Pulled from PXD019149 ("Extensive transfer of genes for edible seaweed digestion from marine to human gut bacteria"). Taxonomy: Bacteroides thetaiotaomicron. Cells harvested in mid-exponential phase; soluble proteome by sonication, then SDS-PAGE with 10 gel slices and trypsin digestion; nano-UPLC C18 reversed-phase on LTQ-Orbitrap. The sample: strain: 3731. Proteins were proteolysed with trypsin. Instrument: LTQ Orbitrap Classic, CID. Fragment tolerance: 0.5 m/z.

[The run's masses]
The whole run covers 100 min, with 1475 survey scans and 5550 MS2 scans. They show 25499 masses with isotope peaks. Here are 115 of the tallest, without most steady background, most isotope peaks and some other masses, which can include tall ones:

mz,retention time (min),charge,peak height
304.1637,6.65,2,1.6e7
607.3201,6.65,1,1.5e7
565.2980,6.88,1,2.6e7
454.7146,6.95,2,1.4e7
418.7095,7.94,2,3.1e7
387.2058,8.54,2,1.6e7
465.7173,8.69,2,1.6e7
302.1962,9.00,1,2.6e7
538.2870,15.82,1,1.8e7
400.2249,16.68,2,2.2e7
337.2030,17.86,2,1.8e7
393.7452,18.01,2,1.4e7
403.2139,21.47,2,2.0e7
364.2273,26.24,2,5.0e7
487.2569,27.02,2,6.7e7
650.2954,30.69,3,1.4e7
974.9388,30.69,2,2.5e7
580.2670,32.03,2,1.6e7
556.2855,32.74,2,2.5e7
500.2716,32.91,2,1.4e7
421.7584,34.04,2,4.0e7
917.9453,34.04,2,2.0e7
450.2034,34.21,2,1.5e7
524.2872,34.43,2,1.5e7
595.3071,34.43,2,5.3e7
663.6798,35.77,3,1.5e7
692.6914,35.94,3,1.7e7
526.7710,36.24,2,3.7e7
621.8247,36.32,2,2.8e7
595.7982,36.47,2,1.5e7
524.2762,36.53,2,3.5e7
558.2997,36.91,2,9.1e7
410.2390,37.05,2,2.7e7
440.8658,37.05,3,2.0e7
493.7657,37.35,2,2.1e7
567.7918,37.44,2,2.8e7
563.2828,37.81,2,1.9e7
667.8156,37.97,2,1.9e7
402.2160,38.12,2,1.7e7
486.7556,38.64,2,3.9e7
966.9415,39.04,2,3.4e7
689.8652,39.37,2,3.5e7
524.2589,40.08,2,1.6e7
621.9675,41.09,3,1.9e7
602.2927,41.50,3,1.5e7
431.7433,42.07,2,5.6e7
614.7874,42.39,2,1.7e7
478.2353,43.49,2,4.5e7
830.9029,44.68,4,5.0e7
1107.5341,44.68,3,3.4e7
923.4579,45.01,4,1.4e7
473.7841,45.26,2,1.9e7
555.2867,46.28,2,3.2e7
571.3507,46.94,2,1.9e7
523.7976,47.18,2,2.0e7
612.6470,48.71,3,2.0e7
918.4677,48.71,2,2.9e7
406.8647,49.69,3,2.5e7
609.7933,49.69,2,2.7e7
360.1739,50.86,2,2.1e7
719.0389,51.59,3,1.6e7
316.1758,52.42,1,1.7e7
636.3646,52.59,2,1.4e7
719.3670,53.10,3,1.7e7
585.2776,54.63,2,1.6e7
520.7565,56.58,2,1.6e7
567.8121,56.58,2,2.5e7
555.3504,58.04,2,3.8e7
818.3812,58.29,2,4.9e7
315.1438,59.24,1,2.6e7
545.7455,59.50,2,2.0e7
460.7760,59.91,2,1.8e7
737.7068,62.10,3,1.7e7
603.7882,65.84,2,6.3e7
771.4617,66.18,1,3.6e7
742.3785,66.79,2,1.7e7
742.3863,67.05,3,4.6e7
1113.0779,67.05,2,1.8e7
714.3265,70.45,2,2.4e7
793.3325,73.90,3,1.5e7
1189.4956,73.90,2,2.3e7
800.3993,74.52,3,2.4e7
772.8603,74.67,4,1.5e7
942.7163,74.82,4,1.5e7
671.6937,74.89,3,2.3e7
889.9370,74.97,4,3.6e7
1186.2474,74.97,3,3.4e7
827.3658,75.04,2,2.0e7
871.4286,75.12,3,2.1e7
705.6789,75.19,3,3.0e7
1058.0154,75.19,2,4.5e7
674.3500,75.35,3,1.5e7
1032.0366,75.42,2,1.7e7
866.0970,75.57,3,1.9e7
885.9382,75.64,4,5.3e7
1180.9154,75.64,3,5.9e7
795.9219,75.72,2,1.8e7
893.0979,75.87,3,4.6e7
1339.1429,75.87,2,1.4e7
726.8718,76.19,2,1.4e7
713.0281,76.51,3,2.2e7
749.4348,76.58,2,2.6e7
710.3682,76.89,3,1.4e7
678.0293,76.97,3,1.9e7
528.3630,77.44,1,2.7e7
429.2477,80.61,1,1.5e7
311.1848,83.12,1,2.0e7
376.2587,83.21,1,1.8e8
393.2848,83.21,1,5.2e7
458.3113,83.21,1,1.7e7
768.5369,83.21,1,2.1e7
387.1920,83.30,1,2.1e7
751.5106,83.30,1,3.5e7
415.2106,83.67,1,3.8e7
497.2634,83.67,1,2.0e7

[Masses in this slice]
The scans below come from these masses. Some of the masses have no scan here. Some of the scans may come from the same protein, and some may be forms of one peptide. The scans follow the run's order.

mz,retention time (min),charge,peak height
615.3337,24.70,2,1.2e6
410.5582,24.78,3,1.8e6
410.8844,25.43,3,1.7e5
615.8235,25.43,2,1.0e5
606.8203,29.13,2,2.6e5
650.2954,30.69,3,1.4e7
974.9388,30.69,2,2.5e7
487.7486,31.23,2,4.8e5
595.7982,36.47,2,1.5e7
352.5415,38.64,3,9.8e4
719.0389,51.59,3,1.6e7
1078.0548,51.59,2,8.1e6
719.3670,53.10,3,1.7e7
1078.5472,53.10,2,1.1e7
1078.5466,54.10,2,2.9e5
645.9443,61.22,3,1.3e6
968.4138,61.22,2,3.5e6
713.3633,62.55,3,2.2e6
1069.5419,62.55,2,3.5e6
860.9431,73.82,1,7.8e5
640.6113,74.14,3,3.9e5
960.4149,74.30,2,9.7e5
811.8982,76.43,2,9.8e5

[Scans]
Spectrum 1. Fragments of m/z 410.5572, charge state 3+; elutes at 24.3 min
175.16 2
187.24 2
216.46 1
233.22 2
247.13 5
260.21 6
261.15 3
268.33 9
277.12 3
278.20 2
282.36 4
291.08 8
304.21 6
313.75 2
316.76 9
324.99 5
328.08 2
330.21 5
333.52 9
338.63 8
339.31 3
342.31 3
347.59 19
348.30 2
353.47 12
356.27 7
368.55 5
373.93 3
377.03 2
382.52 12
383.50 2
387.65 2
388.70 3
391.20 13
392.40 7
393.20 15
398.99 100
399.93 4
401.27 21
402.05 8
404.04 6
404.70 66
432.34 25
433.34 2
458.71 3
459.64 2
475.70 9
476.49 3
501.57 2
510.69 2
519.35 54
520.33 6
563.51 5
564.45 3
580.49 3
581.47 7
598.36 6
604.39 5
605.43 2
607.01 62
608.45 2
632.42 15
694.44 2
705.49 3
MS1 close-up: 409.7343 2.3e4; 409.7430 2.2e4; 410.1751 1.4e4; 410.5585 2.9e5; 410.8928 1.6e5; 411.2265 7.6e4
Fragment matches: 175.16 [y1], 304.21 [y2], 432.34 [y3], 519.35 [y4], 632.42 [y5], 316.76 [y5++], 598.36 [b5], 391.20 [b7-H2O++ or b7-NH3++], 404.70 [prec-H2O+++], 433.34 [y3 13C], 520.33 [y4 13C]
Candidates, best first:
  QKNLNLSQER | 99%

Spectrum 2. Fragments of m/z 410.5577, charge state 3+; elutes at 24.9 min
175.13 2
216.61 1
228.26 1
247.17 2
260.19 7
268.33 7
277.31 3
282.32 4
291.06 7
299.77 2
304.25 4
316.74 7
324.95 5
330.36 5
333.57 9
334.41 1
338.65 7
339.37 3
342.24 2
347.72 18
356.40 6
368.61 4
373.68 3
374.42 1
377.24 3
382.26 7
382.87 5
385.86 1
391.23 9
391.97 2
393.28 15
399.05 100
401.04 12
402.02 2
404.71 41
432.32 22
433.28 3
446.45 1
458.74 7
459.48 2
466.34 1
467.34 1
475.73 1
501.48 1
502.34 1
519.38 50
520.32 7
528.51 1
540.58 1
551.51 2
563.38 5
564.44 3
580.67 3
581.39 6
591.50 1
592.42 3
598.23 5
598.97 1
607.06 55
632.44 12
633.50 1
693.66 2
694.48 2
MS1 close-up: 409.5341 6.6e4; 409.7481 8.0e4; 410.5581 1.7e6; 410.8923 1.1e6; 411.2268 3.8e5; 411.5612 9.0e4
Same precursor as scan 1. The peaks in common include that scan's y1, y2, y3, y4, y5 and y5++.
Fragment matches: 175.13 [y1], 304.25 [y2], 432.32 [y3], 519.38 [y4], 632.44 [y5], 316.74 [y5++], 356.40 [b6++], 404.71 [prec-H2O+++], 433.28 [y3 13C], 520.32 [y4 13C], 633.50 [y5 13C]
Candidates, best first:
  QKNLNLSQER | 99%

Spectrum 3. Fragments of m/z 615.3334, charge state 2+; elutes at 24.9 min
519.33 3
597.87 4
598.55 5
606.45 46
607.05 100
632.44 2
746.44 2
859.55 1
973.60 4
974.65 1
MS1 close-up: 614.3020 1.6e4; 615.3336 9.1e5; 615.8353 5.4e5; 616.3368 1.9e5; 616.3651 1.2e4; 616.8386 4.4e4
Same neutral mass as scan 1, in a different charge state. Shared peaks include that scan's b5, y4 and y5.
Fragment matches: 519.33 [y4], 632.44 [y5], 746.44 [y6], 859.55 [y7], 973.60 [y8], 598.55 [b5], 606.45 [prec-H2O++], 974.65 [y8 13C]
Candidates, best first:
  QKNLNLSQER | 99%

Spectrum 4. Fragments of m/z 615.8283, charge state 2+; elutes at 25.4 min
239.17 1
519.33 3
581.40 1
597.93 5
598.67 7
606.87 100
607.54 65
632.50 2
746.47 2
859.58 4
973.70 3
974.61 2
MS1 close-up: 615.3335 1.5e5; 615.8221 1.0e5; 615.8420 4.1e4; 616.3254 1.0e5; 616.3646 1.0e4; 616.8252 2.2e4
Compared with scan 3, this peptide measures about 0.99 Da heavier. Recurring here: that scan's y4, y5, y6 and y7.
Fragment matches: 519.33 [y4], 632.50 [y5], 746.47 [y6], 859.58 [y7], 239.17 [b2-H2O], 581.40 [b5-H2O], 606.87 [prec-H2O++]
Candidates, best first:
  QKN(+0.98)LNLSQER | 65%
  QKNLNLSQER picked at isotope +1 | 20%

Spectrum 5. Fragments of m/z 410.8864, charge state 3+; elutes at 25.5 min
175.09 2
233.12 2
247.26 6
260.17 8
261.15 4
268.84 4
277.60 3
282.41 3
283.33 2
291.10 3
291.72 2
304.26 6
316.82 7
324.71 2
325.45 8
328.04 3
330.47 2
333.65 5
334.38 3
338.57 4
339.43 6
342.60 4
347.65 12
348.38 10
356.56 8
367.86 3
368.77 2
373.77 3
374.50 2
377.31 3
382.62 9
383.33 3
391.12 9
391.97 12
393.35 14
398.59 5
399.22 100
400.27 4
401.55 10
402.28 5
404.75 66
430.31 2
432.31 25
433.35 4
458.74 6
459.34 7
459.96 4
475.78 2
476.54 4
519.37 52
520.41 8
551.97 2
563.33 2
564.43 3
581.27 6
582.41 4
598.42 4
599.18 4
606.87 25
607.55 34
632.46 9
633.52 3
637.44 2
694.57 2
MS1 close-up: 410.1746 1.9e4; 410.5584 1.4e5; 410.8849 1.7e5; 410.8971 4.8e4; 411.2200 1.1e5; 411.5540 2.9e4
Compared with scan 2, the neutral mass is about 0.99 Da heavier. Recurring here: that scan's y2, y3, y4 and y5.
Fragment matches: 304.26 [y2], 432.31 [y3], 519.37 [y4], 632.46 [y5], 433.35 [y3 13C], 520.41 [y4 13C], 633.52 [y5 13C]
Candidates, best first:
  QKN(+0.98)LNLSQER | 70%
  QKNLN(+0.98)LSQER | 20%
  Q(+0.98)KNLNLSQER | 10%
The peaks do not settle the modification site.

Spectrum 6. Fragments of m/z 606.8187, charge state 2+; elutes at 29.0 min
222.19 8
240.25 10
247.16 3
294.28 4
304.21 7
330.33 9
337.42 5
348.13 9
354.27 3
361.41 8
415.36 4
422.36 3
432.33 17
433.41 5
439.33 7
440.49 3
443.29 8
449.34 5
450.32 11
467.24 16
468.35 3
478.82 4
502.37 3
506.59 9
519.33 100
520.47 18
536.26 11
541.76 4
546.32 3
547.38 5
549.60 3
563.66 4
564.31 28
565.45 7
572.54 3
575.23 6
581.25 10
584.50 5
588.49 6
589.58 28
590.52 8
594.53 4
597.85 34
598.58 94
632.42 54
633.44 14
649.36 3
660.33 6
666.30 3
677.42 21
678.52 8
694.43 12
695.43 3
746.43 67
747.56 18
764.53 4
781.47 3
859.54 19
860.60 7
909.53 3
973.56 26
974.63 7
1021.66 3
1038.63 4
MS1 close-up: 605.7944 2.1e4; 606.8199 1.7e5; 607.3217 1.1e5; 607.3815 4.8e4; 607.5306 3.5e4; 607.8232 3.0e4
Compared with scan 1, this peptide measures about 17.03 Da lighter. Shared peaks include that scan's y2, y3, y4 and y5. Shifted by that mass: scan 1's b5 to 581.25.
Fragment matches: 304.21 [y2], 432.33 [y3], 519.33 [y4], 632.42 [y5], 746.43 [y6], 859.54 [y7], 973.56 [y8], 240.25 [b2], 354.27 [b3], 467.24 [b4], 581.25 [b5], 694.43 [b6], 781.47 [b7], 909.53 [b8], 1038.63 [b9], 502.37 [y4-NH3], 222.19 [b2-H2O], 449.34 [b4-H2O], 450.32 [b4-NH3], 564.31 [b5-NH3], 677.42 [b6-NH3], 764.53 [b7-NH3], 439.33 [a4], 597.85 [prec-H2O++], 433.41 [y3 13C], 468.35 [b4 13C], 520.47 [y4 13C], 565.45 [b5-NH3 13C], 633.44 [y5 13C], 678.52 [b6-NH3 13C], 695.43 [b6 13C], 747.56 [y6 13C], 860.60 [y7 13C], 974.63 [y8 13C]
Candidates, best first:
  (-17.03)-QKNLNLSQER | 99%

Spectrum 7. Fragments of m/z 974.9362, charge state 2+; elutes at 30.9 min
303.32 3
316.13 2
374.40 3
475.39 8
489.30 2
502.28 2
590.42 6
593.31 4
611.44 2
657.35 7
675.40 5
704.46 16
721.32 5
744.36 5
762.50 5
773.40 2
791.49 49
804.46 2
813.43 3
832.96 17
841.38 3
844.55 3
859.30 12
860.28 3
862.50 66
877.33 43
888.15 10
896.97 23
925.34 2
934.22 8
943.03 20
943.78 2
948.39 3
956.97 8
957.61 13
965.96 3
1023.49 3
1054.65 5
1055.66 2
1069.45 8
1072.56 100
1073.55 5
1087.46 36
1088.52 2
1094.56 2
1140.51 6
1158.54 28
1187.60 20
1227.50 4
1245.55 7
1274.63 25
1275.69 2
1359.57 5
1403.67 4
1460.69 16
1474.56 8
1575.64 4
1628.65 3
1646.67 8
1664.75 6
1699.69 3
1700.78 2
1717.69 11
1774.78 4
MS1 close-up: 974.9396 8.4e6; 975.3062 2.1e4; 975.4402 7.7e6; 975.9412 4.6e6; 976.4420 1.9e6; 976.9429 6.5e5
Fragment matches: 303.32 [y3], 374.40 [y4], 475.39 [y5], 590.42 [y6], 704.46 [y7], 791.49 [y8], 862.50 [y9], 1072.56 [y11], 1187.60 [y12], 1274.63 [y13], 1403.67 [y14], 1460.69 [y15], 804.46 [y16++], 1664.75 [y17], 832.96 [y17++], 896.97 [y18++], 489.30 [b5], 675.40 [b7], 762.50 [b8], 877.33 [b9], 1087.46 [b11], 1158.54 [b12], 1245.55 [b13], 1359.57 [b14], 1474.56 [b15], 1575.64 [b16], 1646.67 [b17], 1717.69 [b18], 773.40 [y8-H2O], 844.55 [y9-H2O], 1054.65 [y11-H2O], 888.15 [y18-H2O++], 657.35 [b7-H2O], 744.36 [b8-H2O], 859.30 [b9-H2O], 1069.45 [b11-H2O], 1140.51 [b12-H2O], 1227.50 [b13-H2O], 1628.65 [b17-H2O], 1699.69 [b18-H2O], 965.96 [prec-H2O++], 1055.66 [y11-H2O 13C], 1073.55 [y11 13C], 1088.52 [b11 13C], 1275.69 [y13 13C]
Candidates, best first:
  GVQGM(+15.99)GESDPIASNDTAAGR | 99%

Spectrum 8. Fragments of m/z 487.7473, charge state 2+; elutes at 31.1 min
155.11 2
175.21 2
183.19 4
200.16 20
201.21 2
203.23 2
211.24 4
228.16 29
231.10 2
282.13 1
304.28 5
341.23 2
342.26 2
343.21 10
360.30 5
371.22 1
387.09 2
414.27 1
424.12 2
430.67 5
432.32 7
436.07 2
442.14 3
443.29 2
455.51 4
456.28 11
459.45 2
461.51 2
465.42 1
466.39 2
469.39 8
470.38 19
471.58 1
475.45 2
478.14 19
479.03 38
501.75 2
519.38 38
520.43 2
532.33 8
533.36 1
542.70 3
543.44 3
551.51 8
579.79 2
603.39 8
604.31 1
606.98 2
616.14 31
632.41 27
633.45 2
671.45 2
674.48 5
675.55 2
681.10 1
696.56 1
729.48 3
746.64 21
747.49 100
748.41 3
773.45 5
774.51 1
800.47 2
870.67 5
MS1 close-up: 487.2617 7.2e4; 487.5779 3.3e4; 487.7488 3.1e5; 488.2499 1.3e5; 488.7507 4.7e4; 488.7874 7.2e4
Against scan 1, the neutral mass is about 255.17 Da lighter. Shared peaks include scan 1's y1, y2, y3, y4 and y5. Moved by the same mass: scan 1's b5 to 343.21 (b3 here).
Fragment matches: 175.21 [y1], 304.28 [y2], 432.32 [y3], 519.38 [y4], 632.41 [y5], 747.49 [y6], 228.16 [b2], 343.21 [b3], 456.28 [b4], 543.44 [b5], 671.45 [b6], 800.47 [b7], 729.48 [y6-H2O], 211.24 [b2-NH3], 200.16 [a2], 479.03 [prec-H2O++], 520.43 [y4 13C], 633.45 [y5 13C], 748.41 [y6 13C]
Candidates, best first:
  NLN(+0.98)LSQER | 99%

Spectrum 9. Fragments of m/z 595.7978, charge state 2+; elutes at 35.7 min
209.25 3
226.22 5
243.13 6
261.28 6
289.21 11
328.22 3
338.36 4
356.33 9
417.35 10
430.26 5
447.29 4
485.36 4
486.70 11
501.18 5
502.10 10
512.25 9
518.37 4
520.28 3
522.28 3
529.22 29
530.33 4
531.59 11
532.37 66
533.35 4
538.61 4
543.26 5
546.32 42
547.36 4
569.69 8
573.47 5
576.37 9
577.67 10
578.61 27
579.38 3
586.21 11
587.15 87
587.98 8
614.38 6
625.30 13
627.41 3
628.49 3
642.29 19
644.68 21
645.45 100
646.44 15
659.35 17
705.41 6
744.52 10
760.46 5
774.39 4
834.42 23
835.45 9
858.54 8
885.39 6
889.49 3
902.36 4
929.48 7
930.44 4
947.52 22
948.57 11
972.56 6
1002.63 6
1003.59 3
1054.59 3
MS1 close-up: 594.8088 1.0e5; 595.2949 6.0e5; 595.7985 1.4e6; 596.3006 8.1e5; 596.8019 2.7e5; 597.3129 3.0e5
Fragment matches: 289.21 [y2], 417.35 [y3], 532.37 [y4], 645.45 [y5], 744.52 [y6], 858.54 [y7], 972.56 [y8], 447.29 [b4], 546.32 [b5], 659.35 [b6], 774.39 [b7], 627.41 [y5-H2O], 430.26 [b4-NH3], 518.37 [a5], 587.15 [prec-H2O++], 533.35 [y4 13C], 547.36 [b5 13C], 646.44 [y5 13C]
Candidates, best first:
  FANNVLN(+0.98)QNR | 95%

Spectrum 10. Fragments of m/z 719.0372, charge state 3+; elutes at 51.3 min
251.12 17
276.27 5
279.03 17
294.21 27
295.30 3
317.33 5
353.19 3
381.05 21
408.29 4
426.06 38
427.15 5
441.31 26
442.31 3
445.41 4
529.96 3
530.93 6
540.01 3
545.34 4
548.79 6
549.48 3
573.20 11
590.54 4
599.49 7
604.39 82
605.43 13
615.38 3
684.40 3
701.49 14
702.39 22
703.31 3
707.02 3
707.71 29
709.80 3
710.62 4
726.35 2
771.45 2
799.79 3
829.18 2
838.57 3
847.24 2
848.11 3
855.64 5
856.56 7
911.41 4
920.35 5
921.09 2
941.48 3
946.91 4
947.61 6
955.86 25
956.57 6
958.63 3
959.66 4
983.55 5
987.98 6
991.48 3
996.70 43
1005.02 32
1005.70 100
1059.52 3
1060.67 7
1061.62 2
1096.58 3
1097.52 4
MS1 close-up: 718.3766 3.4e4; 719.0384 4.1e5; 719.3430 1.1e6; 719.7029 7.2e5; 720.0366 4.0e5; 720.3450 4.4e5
Fragment matches: 317.33 [y3], 445.41 [y4], 615.38 [y6], 958.63 [y9], 1059.52 [y10], 829.18 [y15++], 726.35 [b7], 983.55 [b9], 1096.58 [b10], 955.86 [b18++], 1005.02 [b19++], 941.48 [y9-NH3], 353.19 [b3-H2O]
Candidates, best first:
  QIEGAQVEQITDNNGLQAVK | 90%

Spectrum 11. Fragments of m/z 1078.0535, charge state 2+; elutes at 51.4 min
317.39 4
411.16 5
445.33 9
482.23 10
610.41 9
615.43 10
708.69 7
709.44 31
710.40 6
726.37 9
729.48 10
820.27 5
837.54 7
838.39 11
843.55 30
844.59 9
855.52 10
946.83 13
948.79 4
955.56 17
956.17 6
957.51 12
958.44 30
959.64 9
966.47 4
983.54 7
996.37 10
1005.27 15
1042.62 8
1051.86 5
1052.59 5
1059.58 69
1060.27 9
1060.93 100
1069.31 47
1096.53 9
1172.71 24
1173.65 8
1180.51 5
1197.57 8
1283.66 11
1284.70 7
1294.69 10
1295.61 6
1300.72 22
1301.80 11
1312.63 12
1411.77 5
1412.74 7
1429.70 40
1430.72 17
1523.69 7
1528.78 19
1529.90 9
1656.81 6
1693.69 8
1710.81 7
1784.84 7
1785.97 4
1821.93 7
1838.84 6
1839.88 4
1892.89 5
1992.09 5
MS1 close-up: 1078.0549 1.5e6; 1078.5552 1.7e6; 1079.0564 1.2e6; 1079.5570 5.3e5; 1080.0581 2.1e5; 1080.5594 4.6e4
The same neutral mass as scan 10, in a different charge state and at about the same time. Recurring here: that scan's b7, b9, b10, y3, y4, y6, y9 and y10.
Fragment matches: 317.39 [y3], 445.33 [y4], 615.43 [y6], 729.48 [y7], 843.55 [y8], 958.44 [y9], 1059.58 [y10], 1172.71 [y11], 1300.72 [y12], 1429.70 [y13], 1528.78 [y14], 1656.81 [y15], 1784.84 [y17], 957.51 [y18++], 726.37 [b7], 855.52 [b8], 983.54 [b9], 1096.53 [b10], 1197.57 [b11], 1312.63 [b12], 1838.84 [b17], 1042.62 [y10-NH3], 1283.66 [y12-NH3], 1411.77 [y13-H2O], 1412.74 [y13-NH3], 1005.27 [y19-H2O++], 411.16 [b4-NH3], 482.23 [b5-NH3], 610.41 [b6-NH3], 709.44 [b7-NH3], 837.54 [b8-H2O], 838.39 [b8-NH3], 966.47 [b9-NH3], 1180.51 [b11-NH3], 1294.69 [b12-H2O], 1523.69 [b14-NH3], 1821.93 [b17-NH3], 1892.89 [b18-NH3], 1992.09 [b19-NH3], 955.56 [a9], 1069.31 [prec-H2O++], 710.40 [b7-NH3 13C], 844.59 [y8 13C], 959.64 [y9 13C], 1173.65 [y11 13C], 1301.80 [y12 13C], 1430.72 [y13 13C], 1529.90 [y14 13C], 1785.97 [y17 13C], 1839.88 [b17 13C]
Candidates, best first:
  QIEGAQVEQITDNNGLQAVK | 99%

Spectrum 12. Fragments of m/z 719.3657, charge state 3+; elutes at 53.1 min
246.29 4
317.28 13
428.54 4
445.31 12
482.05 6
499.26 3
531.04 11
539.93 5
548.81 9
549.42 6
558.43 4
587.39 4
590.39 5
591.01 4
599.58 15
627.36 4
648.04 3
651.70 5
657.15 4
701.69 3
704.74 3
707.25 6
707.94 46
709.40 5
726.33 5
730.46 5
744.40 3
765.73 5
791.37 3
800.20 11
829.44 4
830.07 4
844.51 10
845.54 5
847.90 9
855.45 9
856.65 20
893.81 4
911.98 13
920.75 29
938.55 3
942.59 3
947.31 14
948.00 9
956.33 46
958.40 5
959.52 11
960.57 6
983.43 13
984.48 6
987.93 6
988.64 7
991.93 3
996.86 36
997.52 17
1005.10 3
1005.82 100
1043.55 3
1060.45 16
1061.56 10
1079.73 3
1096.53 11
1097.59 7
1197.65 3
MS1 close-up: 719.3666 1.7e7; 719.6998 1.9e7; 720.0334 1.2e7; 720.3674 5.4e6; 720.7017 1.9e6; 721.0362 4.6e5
Compared with scan 11, this peptide measures about 0.98 Da heavier. Shared peaks include that scan's b7, b8, b9, b10, b11, y3 and y4.
Fragment matches: 246.29 [y2], 317.28 [y3], 445.31 [y4], 558.43 [y5], 730.46 [y7], 844.51 [y8], 959.52 [y9], 1060.45 [y10], 531.04 [y10++], 587.39 [y11++], 829.44 [y15++], 499.26 [b5], 627.36 [b6], 726.33 [b7], 855.45 [b8], 983.43 [b9], 1096.53 [b10], 548.81 [b10++], 1197.65 [b11], 599.58 [b11++], 800.20 [b15++], 920.75 [b17++], 956.33 [b18++], 1005.82 [b19++], 1043.55 [y10-NH3], 709.40 [b7-NH3], 996.86 [b19-H2O++], 847.90 [b16-H2O++ or b16-NH3++], 856.65 [b16++ or y16-NH3++], 845.54 [y8 13C], 960.57 [y9 13C], 984.48 [b9 13C], 1061.56 [y10 13C], 1097.59 [b10 13C]
Candidates, best first:
  QIEGAQVEQITDNN(+0.98)GLQAVK | 95%

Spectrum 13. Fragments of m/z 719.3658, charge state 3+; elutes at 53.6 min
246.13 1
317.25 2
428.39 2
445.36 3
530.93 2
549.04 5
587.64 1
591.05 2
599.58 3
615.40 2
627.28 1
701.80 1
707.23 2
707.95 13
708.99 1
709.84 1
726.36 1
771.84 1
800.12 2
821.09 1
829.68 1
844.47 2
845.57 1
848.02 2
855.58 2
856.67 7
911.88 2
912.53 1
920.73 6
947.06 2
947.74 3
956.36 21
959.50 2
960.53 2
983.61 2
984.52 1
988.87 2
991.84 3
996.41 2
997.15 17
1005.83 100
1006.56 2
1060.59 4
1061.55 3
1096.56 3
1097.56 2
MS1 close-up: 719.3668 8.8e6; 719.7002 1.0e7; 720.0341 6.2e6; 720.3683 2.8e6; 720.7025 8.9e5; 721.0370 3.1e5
The same precursor as scan 12. The peaks in common include scan 12's b11++, b15++, b17++, b18++, b19++, y3, y4 and y10.
Fragment matches: 317.25 [y3], 445.36 [y4], 1060.59 [y10], 855.58 [b8], 983.61 [b9], 1096.56 [b10], 549.04 [b10++], 599.58 [b11++], 800.12 [b15++], 920.73 [b17++], 956.36 [b18++], 1005.83 [b19++], 984.52 [b9 13C], 1097.56 [b10 13C]
Candidates, best first:
  QIEGAQVEQITDNN(+0.98)GLQAVK | 80%
  QIEGAQVEQITDN(+0.98)NGLQAVK | 15%
The peaks do not settle the modification site.

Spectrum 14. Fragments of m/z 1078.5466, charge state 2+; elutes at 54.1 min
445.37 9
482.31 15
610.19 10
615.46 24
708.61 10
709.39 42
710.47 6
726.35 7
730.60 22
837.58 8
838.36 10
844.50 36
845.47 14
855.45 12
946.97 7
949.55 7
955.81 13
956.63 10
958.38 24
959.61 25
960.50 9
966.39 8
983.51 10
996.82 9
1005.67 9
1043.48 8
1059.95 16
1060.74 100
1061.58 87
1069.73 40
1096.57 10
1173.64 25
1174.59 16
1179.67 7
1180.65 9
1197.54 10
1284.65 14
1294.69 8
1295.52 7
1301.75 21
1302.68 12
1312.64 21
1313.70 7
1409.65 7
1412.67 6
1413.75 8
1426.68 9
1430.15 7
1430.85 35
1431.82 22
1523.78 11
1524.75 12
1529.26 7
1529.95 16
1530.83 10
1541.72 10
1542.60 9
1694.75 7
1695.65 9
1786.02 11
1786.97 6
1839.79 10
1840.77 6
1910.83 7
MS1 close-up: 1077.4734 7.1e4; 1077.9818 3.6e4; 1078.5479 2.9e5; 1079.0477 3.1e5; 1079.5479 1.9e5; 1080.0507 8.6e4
The same neutral mass as scan 12, in a different charge state. Recurring here: scan 12's b8, b9, b10, y4, y7, y8, y9 and y10.
Fragment matches: 445.37 [y4], 615.46 [y6], 730.60 [y7], 844.50 [y8], 959.61 [y9], 1060.74 [y10], 1173.64 [y11], 1301.75 [y12], 1430.85 [y13], 1529.95 [y14], 1786.02 [y17], 958.38 [y18++], 726.35 [b7], 855.45 [b8], 983.51 [b9], 1096.57 [b10], 1312.64 [b12], 1426.68 [b13], 1541.72 [b14], 1412.67 [y13-H2O], 1413.75 [y13-NH3], 482.31 [b5-NH3], 709.39 [b7-NH3], 837.58 [b8-H2O], 838.36 [b8-NH3], 966.39 [b9-NH3], 1179.67 [b11-H2O], 1180.65 [b11-NH3], 1294.69 [b12-H2O], 1409.65 [b13-NH3], 1523.78 [b14-H2O], 1524.75 [b14-NH3], 1694.75 [b16-NH3], 1284.65 [y12-NH3 or a12], 1069.73 [prec-H2O++], 710.47 [b7-NH3 13C], 845.47 [y8 13C], 960.50 [y9 13C], 1174.59 [y11 13C], 1295.52 [b12-H2O 13C], 1302.68 [y12 13C], 1313.70 [b12 13C], 1431.82 [y13 13C], 1530.83 [y14 13C], 1542.60 [b14 13C], 1695.65 [b16-NH3 13C], 1786.97 [y17 13C]
Candidates, best first:
  QIEGAQVEQITDNN(+0.98)GLQAVK | 99%

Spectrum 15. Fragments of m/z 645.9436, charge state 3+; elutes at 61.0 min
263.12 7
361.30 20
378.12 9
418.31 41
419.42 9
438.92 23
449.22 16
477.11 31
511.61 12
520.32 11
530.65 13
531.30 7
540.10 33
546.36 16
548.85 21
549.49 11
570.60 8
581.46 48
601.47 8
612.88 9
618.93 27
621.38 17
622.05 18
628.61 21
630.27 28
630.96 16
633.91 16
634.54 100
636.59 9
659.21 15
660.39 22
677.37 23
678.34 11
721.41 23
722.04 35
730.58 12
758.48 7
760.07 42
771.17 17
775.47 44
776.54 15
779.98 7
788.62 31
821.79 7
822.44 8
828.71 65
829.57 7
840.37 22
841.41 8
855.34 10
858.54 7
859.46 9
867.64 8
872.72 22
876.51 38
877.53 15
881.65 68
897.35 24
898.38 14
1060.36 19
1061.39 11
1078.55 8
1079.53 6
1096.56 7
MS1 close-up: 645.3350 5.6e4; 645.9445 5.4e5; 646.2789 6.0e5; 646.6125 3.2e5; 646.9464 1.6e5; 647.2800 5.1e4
Fragment matches: 361.30 [y2], 418.31 [y3], 546.36 [y4], 660.39 [y5], 775.47 [y6], 876.51 [y7], 438.92 [y7++], 520.32 [y8++], 1096.56 [y9], 548.85 [y9++], 730.58 [y12++], 263.12 [b2], 378.12 [b3], 477.11 [b4], 677.37 [b6], 840.37 [b7], 897.35 [b8], 1060.36 [b9], 581.46 [b10++], 760.07 [b13++], 788.62 [b14++], 881.65 [b15++], 758.48 [y6-NH3], 858.54 [y7-H2O], 859.46 [y7-NH3], 1078.55 [y9-H2O], 621.38 [y10-H2O++], 721.41 [y12-H2O++], 822.44 [b7-H2O], 449.22 [b8++ or a4], 419.42 [y3 13C], 678.34 [b6 13C], 776.54 [y6 13C], 841.41 [b7 13C], 877.53 [y7 13C], 898.38 [b8 13C], 1061.39 [b9 13C]
Candidates, best first:
  DM(+15.99)DVSIYGYTDNQGWR | 99%

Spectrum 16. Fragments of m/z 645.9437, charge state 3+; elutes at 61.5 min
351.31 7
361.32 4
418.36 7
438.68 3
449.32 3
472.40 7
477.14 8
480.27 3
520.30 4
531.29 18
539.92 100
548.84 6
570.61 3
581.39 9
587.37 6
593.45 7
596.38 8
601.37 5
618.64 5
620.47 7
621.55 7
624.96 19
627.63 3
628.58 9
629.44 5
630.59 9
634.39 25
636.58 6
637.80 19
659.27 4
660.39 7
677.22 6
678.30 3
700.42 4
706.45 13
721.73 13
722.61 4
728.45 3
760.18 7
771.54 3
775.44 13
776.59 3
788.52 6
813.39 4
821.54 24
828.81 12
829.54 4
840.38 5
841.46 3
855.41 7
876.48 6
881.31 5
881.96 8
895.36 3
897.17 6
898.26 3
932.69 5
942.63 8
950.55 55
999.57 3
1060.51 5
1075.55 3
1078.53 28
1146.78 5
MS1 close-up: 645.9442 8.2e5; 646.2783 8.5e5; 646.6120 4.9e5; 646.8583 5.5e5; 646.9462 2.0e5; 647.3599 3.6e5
Same precursor as scan 15. The peaks in common include scan 15's b10++, y2, y3, y5, y6, y7, y8++ and y9++.
Fragment matches: 361.32 [y2], 418.36 [y3], 660.39 [y5], 775.44 [y6], 876.48 [y7], 520.30 [y8++], 548.84 [y9++], 630.59 [y10++], 477.14 [b4], 677.22 [b6], 840.38 [b7], 1060.51 [b9], 581.39 [b10++], 1078.53 [y9-H2O], 539.92 [y9-H2O++], 678.30 [b6 13C], 776.59 [y6 13C], 841.46 [b7 13C]
Candidates, best first:
  DM(+15.99)DVSIYGYTDNQGWR | 99%

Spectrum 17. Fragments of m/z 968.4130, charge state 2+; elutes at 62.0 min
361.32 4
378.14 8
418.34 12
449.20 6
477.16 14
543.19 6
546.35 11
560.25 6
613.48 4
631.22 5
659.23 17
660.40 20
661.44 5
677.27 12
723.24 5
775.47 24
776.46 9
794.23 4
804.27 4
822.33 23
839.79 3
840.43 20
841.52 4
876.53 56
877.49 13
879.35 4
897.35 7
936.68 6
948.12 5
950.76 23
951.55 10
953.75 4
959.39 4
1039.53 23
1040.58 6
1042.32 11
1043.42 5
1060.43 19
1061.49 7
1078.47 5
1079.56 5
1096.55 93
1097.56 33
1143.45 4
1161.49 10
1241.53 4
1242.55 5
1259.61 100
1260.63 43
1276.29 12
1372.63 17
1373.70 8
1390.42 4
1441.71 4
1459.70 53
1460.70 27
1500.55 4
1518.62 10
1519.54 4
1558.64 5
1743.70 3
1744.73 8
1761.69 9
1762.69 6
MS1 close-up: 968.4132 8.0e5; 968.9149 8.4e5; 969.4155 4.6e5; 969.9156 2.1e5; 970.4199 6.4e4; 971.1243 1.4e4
The same neutral mass as scan 16, in a different charge state. Shared peaks include scan 16's b6, b7, b9, y2, y3, y5, y6 and y7.
Fragment matches: 361.32 [y2], 418.34 [y3], 546.35 [y4], 660.40 [y5], 775.47 [y6], 876.53 [y7], 1039.53 [y8], 1096.55 [y9], 1259.61 [y10], 1459.70 [y12], 378.14 [b3], 477.16 [b4], 677.27 [b6], 840.43 [b7], 897.35 [b8], 1060.43 [b9], 1161.49 [b10], 1390.42 [b12], 1518.62 [b13], 1761.69 [b15], 1078.47 [y9-H2O], 1241.53 [y10-H2O], 1242.55 [y10-NH3], 1441.71 [y12-H2O], 659.23 [b6-H2O], 822.33 [b7-H2O], 879.35 [b8-H2O], 1042.32 [b9-H2O], 1143.45 [b10-H2O], 1500.55 [b13-H2O], 1743.70 [b15-H2O], 1744.73 [b15-NH3], 449.20 [a4], 1372.63 [y11 or b12-H2O], 959.39 [prec-H2O++], 661.44 [y5 13C], 776.46 [y6 13C], 841.52 [b7 13C], 877.49 [y7 13C], 1040.58 [y8 13C], 1043.42 [b9-H2O 13C], 1061.49 [b9 13C], 1097.56 [y9 13C], 1260.63 [y10 13C], 1460.70 [y12 13C], 1519.54 [b13 13C], 1762.69 [b15 13C]
Candidates, best first:
  DM(+15.99)DVSIYGYTDNQGWR | 99%

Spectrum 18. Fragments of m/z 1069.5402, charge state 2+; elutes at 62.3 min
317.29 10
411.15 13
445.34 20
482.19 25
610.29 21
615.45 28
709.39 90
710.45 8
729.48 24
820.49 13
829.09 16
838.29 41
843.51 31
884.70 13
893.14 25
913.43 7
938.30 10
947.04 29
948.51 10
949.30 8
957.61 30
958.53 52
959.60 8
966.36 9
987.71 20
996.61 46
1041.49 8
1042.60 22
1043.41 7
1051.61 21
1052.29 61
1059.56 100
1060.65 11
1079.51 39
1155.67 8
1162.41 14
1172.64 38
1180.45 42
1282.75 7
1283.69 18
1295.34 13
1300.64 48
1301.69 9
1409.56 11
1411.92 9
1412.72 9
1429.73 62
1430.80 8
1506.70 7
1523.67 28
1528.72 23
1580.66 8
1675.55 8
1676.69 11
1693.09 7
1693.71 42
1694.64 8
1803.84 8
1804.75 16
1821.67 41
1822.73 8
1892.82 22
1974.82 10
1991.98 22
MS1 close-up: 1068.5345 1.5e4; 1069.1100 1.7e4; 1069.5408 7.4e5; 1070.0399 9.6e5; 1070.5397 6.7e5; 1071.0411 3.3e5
Against scan 10, the neutral mass is about 17.02 Da lighter. The peaks in common include scan 10's y3, y4, y6, y9, y10 and y15++. Moved by the same mass: that scan's b7 to 709.39, b9 to 966.36, b10 to 1079.51.
Fragment matches: 317.29 [y3], 445.34 [y4], 615.45 [y6], 729.48 [y7], 843.51 [y8], 958.53 [y9], 1059.56 [y10], 1172.64 [y11], 1300.64 [y12], 1429.73 [y13], 1528.72 [y14], 829.09 [y15++], 893.14 [y17++], 957.61 [y18++], 411.15 [b4], 482.19 [b5], 610.29 [b6], 709.39 [b7], 838.29 [b8], 966.36 [b9], 1079.51 [b10], 1180.45 [b11], 1295.34 [b12], 1409.56 [b13], 1523.67 [b14], 1580.66 [b15], 1693.71 [b16], 1821.67 [b17], 1892.82 [b18], 1991.98 [b19], 1041.49 [y10-H2O], 1042.60 [y10-NH3], 1155.67 [y11-NH3], 1282.75 [y12-H2O], 1283.69 [y12-NH3], 1412.72 [y13-NH3], 820.49 [b8-H2O], 948.51 [b9-H2O], 1162.41 [b11-H2O], 1506.70 [b14-NH3], 1676.69 [b16-NH3], 1803.84 [b17-H2O], 1804.75 [b17-NH3], 1974.82 [b19-NH3], 938.30 [a9], 1051.61 [a10], 710.45 [b7 13C], 959.60 [y9 13C], 1043.41 [y10-NH3 13C], 1301.69 [y12 13C], 1430.80 [y13 13C], 1694.64 [b16 13C], 1822.73 [b17 13C]
Candidates, best first:
  (-17.03)-QIEGAQVEQITDNNGLQAVK | 99%

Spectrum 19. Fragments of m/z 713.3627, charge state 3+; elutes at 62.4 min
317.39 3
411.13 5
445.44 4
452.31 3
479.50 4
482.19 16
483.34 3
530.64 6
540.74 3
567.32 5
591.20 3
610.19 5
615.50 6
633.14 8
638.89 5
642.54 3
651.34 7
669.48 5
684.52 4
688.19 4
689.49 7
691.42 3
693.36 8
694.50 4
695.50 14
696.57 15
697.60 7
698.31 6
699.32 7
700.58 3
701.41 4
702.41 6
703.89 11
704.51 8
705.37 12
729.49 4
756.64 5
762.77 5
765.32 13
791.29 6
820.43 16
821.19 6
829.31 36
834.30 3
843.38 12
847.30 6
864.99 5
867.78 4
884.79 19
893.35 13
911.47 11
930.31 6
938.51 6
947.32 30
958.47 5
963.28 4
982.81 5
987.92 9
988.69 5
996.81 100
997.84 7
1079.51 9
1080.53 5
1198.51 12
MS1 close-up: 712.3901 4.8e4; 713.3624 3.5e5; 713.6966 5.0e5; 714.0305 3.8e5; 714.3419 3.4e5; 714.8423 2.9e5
The same neutral mass as scan 18, at another charge and at about the same time. Shared peaks include that scan's y3, y4, y6, y7, y8, y9, y15++ and y17++.
Fragment matches: 317.39 [y3], 445.44 [y4], 615.50 [y6], 729.49 [y7], 843.38 [y8], 958.47 [y9], 765.32 [y14++], 829.31 [y15++], 893.35 [y17++], 411.13 [b4], 482.19 [b5], 610.19 [b6], 1079.51 [b10], 705.37 [b13++], 911.47 [b17++], 947.32 [b18++], 996.81 [b19++], 696.57 [b13-H2O++], 987.92 [b19-H2O++ or b19-NH3++], 483.34 [b5 13C], 1080.53 [b10 13C]
Candidates, best first:
  (-17.03)-QIEGAQVEQITDNNGLQAVK | 99%

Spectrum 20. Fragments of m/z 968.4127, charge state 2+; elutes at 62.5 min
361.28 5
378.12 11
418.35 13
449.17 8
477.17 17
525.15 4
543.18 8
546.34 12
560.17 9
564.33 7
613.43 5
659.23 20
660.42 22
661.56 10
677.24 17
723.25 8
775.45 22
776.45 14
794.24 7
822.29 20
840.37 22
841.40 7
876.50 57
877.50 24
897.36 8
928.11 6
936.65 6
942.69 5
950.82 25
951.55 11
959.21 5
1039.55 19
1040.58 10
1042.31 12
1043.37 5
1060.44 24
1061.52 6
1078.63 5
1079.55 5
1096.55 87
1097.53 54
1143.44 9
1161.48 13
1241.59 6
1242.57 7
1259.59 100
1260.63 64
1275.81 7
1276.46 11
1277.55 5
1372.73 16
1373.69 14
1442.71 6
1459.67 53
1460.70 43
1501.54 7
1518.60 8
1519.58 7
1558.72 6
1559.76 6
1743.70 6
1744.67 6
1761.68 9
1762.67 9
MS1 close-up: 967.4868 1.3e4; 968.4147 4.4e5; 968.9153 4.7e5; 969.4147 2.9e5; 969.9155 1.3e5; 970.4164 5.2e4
Same precursor as scan 17. The peaks in common include that scan's y4, y5, y6, y7, y8, y9, y10 and y12.
Fragment matches: 361.28 [y2], 418.35 [y3], 546.34 [y4], 660.42 [y5], 775.45 [y6], 876.50 [y7], 1039.55 [y8], 1096.55 [y9], 1259.59 [y10], 1372.73 [y11], 1459.67 [y12], 378.12 [b3], 477.17 [b4], 564.33 [b5], 677.24 [b6], 840.37 [b7], 897.36 [b8], 1060.44 [b9], 1161.48 [b10], 1276.46 [b11], 1518.60 [b13], 1761.68 [b15], 1078.63 [y9-H2O], 1079.55 [y9-NH3], 1241.59 [y10-H2O], 1242.57 [y10-NH3], 1442.71 [y12-NH3], 659.23 [b6-H2O], 822.29 [b7-H2O], 1143.44 [b10-H2O], 1501.54 [b13-NH3], 1743.70 [b15-H2O], 449.17 [a4], 661.56 [y5 13C], 776.45 [y6 13C], 841.40 [b7 13C], 877.50 [y7 13C], 1040.58 [y8 13C], 1061.52 [b9 13C], 1097.53 [y9 13C], 1260.63 [y10 13C], 1277.55 [b11 13C], 1373.69 [y11 13C], 1460.70 [y12 13C], 1519.58 [b13 13C], 1762.67 [b15 13C]
Candidates, best first:
  DM(+15.99)DVSIYGYTDNQGWR | 99%

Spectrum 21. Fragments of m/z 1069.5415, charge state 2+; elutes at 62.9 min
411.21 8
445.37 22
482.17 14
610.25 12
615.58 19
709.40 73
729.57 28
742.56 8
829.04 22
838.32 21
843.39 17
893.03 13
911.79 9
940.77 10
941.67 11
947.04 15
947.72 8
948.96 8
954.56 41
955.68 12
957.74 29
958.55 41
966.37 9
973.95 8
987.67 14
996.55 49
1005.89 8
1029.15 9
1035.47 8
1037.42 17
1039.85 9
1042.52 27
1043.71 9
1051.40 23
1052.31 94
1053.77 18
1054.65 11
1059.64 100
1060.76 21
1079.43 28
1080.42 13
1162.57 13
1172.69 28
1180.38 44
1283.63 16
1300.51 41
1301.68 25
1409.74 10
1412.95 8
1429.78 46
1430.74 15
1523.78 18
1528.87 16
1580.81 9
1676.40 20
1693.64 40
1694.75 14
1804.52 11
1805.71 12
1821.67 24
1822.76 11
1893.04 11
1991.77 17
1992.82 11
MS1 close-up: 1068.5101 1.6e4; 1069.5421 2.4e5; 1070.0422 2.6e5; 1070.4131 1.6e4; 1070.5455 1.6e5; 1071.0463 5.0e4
Same neutral mass as scan 19, at another charge. The peaks in common include that scan's b10, y4, y6, y7, y8, y9, y15++ and y17++.
Fragment matches: 445.37 [y4], 615.58 [y6], 729.57 [y7], 843.39 [y8], 958.55 [y9], 1059.64 [y10], 1172.69 [y11], 1300.51 [y12], 1429.78 [y13], 1528.87 [y14], 829.04 [y15++], 893.03 [y17++], 957.74 [y18++], 411.21 [b4], 482.17 [b5], 610.25 [b6], 709.40 [b7], 838.32 [b8], 966.37 [b9], 1079.43 [b10], 1180.38 [b11], 1409.74 [b13], 1523.78 [b14], 1580.81 [b15], 1693.64 [b16], 1821.67 [b17], 1893.04 [b18], 1991.77 [b19], 941.67 [y9-NH3], 1042.52 [y10-NH3], 1283.63 [y12-NH3], 1005.89 [y19-NH3++], 1162.57 [b11-H2O], 1043.71 [y10-NH3 13C], 1080.42 [b10 13C], 1301.68 [y12 13C], 1430.74 [y13 13C], 1694.75 [b16 13C], 1822.76 [b17 13C], 1992.82 [b19 13C]
Candidates, best first:
  (-17.03)-QIEGAQVEQITDNNGLQAVK | 99%

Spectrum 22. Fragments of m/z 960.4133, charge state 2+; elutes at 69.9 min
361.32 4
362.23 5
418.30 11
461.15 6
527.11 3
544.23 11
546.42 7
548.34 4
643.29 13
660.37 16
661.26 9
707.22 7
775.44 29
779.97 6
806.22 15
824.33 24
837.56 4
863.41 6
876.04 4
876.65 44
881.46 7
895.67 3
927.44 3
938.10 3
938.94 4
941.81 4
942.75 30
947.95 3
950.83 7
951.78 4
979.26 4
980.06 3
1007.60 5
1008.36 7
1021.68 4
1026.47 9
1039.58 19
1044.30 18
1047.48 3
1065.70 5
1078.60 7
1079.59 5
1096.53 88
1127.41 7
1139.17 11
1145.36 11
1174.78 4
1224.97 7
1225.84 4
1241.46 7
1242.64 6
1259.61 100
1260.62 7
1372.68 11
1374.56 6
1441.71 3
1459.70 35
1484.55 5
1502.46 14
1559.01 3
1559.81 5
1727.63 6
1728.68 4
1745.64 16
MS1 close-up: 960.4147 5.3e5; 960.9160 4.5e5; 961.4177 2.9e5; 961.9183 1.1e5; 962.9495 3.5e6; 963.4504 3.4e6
Relative to scan 15, this peptide measures about 16.00 Da lighter. The peaks in common include scan 15's y2, y3, y4, y5, y6, y7 and y9. Shifted by that mass: scan 15's b3 to 362.23, b4 to 461.15, b7 to 824.33, b8 to 881.46, b9 to 1044.30.
Fragment matches: 361.32 [y2], 418.30 [y3], 546.42 [y4], 660.37 [y5], 775.44 [y6], 876.65 [y7], 1039.58 [y8], 1096.53 [y9], 1259.61 [y10], 1372.68 [y11], 1459.70 [y12], 779.97 [y13++], 837.56 [y14++], 362.23 [b3], 461.15 [b4], 548.34 [b5], 824.33 [b7], 881.46 [b8], 1044.30 [b9], 1145.36 [b10], 1374.56 [b12], 1502.46 [b13], 1559.81 [b14], 1745.64 [b15], 1078.60 [y9-H2O], 1241.46 [y10-H2O], 1441.71 [y12-H2O], 806.22 [b7-H2O], 863.41 [b8-H2O], 1026.47 [b9-H2O], 1127.41 [b10-H2O], 1484.55 [b13-H2O], 1727.63 [b15-H2O], 643.29 [b6-H2O or y5-NH3]
Candidates, best first:
  DMDVSIYGYTDNQGWR | 99%

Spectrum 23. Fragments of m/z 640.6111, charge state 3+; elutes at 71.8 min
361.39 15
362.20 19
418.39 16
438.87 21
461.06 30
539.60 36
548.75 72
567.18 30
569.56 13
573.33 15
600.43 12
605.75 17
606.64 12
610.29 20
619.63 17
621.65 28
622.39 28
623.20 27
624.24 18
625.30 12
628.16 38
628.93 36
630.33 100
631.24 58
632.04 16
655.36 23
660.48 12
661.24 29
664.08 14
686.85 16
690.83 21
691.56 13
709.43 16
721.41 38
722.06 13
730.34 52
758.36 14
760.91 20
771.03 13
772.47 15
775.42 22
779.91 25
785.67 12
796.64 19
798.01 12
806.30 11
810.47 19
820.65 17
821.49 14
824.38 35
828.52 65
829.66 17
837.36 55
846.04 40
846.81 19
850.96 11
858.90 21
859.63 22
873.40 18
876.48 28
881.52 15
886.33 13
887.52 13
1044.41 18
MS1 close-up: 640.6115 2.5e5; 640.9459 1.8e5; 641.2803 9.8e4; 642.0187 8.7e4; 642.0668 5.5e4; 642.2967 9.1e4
The same neutral mass as scan 22, in a different charge state, but 2 min later. The peaks in common include scan 22's b9, y2, y3, y5, y6, y7, y13++ and y14++.
Fragment matches: 361.39 [y2], 418.39 [y3], 660.48 [y5], 775.42 [y6], 876.48 [y7], 548.75 [y9++], 630.33 [y10++], 686.85 [y11++], 730.34 [y12++], 779.91 [y13++], 837.36 [y14++], 362.20 [b3], 461.06 [b4], 661.24 [b6], 824.38 [b7], 881.52 [b8], 1044.41 [b9], 573.33 [b10++], 873.40 [b15++], 758.36 [y6-NH3]
Candidates, best first:
  DMDVSIYGYTDNQGWR | 99%

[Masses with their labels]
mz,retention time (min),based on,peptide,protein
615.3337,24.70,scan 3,QKNLNLSQER,OmpA family protein (A0A415LZ68)
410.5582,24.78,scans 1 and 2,QKNLNLSQER,OmpA family protein (A0A415LZ68)
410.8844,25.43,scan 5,QKN(+0.98)LNLSQER (site uncertain),OmpA family protein (A0A415LZ68)
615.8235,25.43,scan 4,QKN(+0.98)LNLSQER (modification uncertain),OmpA family protein (A0A415LZ68)
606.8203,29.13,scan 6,(-17.03)-QKNLNLSQER,OmpA family protein (A0A415LZ68)
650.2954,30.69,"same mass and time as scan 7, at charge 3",GVQGM(+15.99)GESDPIASNDTAAGR,OmpA family protein (A0A415LZ68)
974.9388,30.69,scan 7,GVQGM(+15.99)GESDPIASNDTAAGR,OmpA family protein (A0A415LZ68)
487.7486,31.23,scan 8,NLN(+0.98)LSQER,OmpA family protein (A0A415LZ68)
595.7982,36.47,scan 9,FANNVLN(+0.98)QNR,OmpA family protein (A0A415LZ68)
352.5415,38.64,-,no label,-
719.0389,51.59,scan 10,QIEGAQVEQITDNNGLQAVK,OmpA family protein (A0A415LZ68)
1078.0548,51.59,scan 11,QIEGAQVEQITDNNGLQAVK,OmpA family protein (A0A415LZ68)
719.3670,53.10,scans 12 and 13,QIEGAQVEQITDNN(+0.98)GLQAVK,OmpA family protein (A0A415LZ68)
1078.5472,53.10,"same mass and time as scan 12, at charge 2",QIEGAQVEQITDNN(+0.98)GLQAVK,OmpA family protein (A0A415LZ68)
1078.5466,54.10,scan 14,QIEGAQVEQITDNN(+0.98)GLQAVK,OmpA family protein (A0A415LZ68)
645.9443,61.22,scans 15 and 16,DM(+15.99)DVSIYGYTDNQGWR,OmpA family protein (A0A415LZ68)
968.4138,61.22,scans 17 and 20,DM(+15.99)DVSIYGYTDNQGWR,OmpA family protein (A0A415LZ68)
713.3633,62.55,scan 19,(-17.03)-QIEGAQVEQITDNNGLQAVK,OmpA family protein (A0A415LZ68)
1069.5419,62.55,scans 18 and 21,(-17.03)-QIEGAQVEQITDNNGLQAVK,OmpA family protein (A0A415LZ68)
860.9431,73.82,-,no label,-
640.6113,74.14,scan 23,DMDVSIYGYTDNQGWR,OmpA family protein (A0A415LZ68)
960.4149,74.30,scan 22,DMDVSIYGYTDNQGWR,OmpA family protein (A0A415LZ68)
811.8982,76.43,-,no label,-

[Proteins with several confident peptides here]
- Scans 1, 2, 3, 4, 5, 6, 7, 8, 9, 10, 11, 12, 13, 14, 15, 16, 17, 18, 19, 20, 21, 22 and 23: 6 peptides of OmpA family protein (DW011_15625, A0A415LZ68). These scans cover residues 113-132, 159-184, 193-202 and 222-241 of its 266 residues.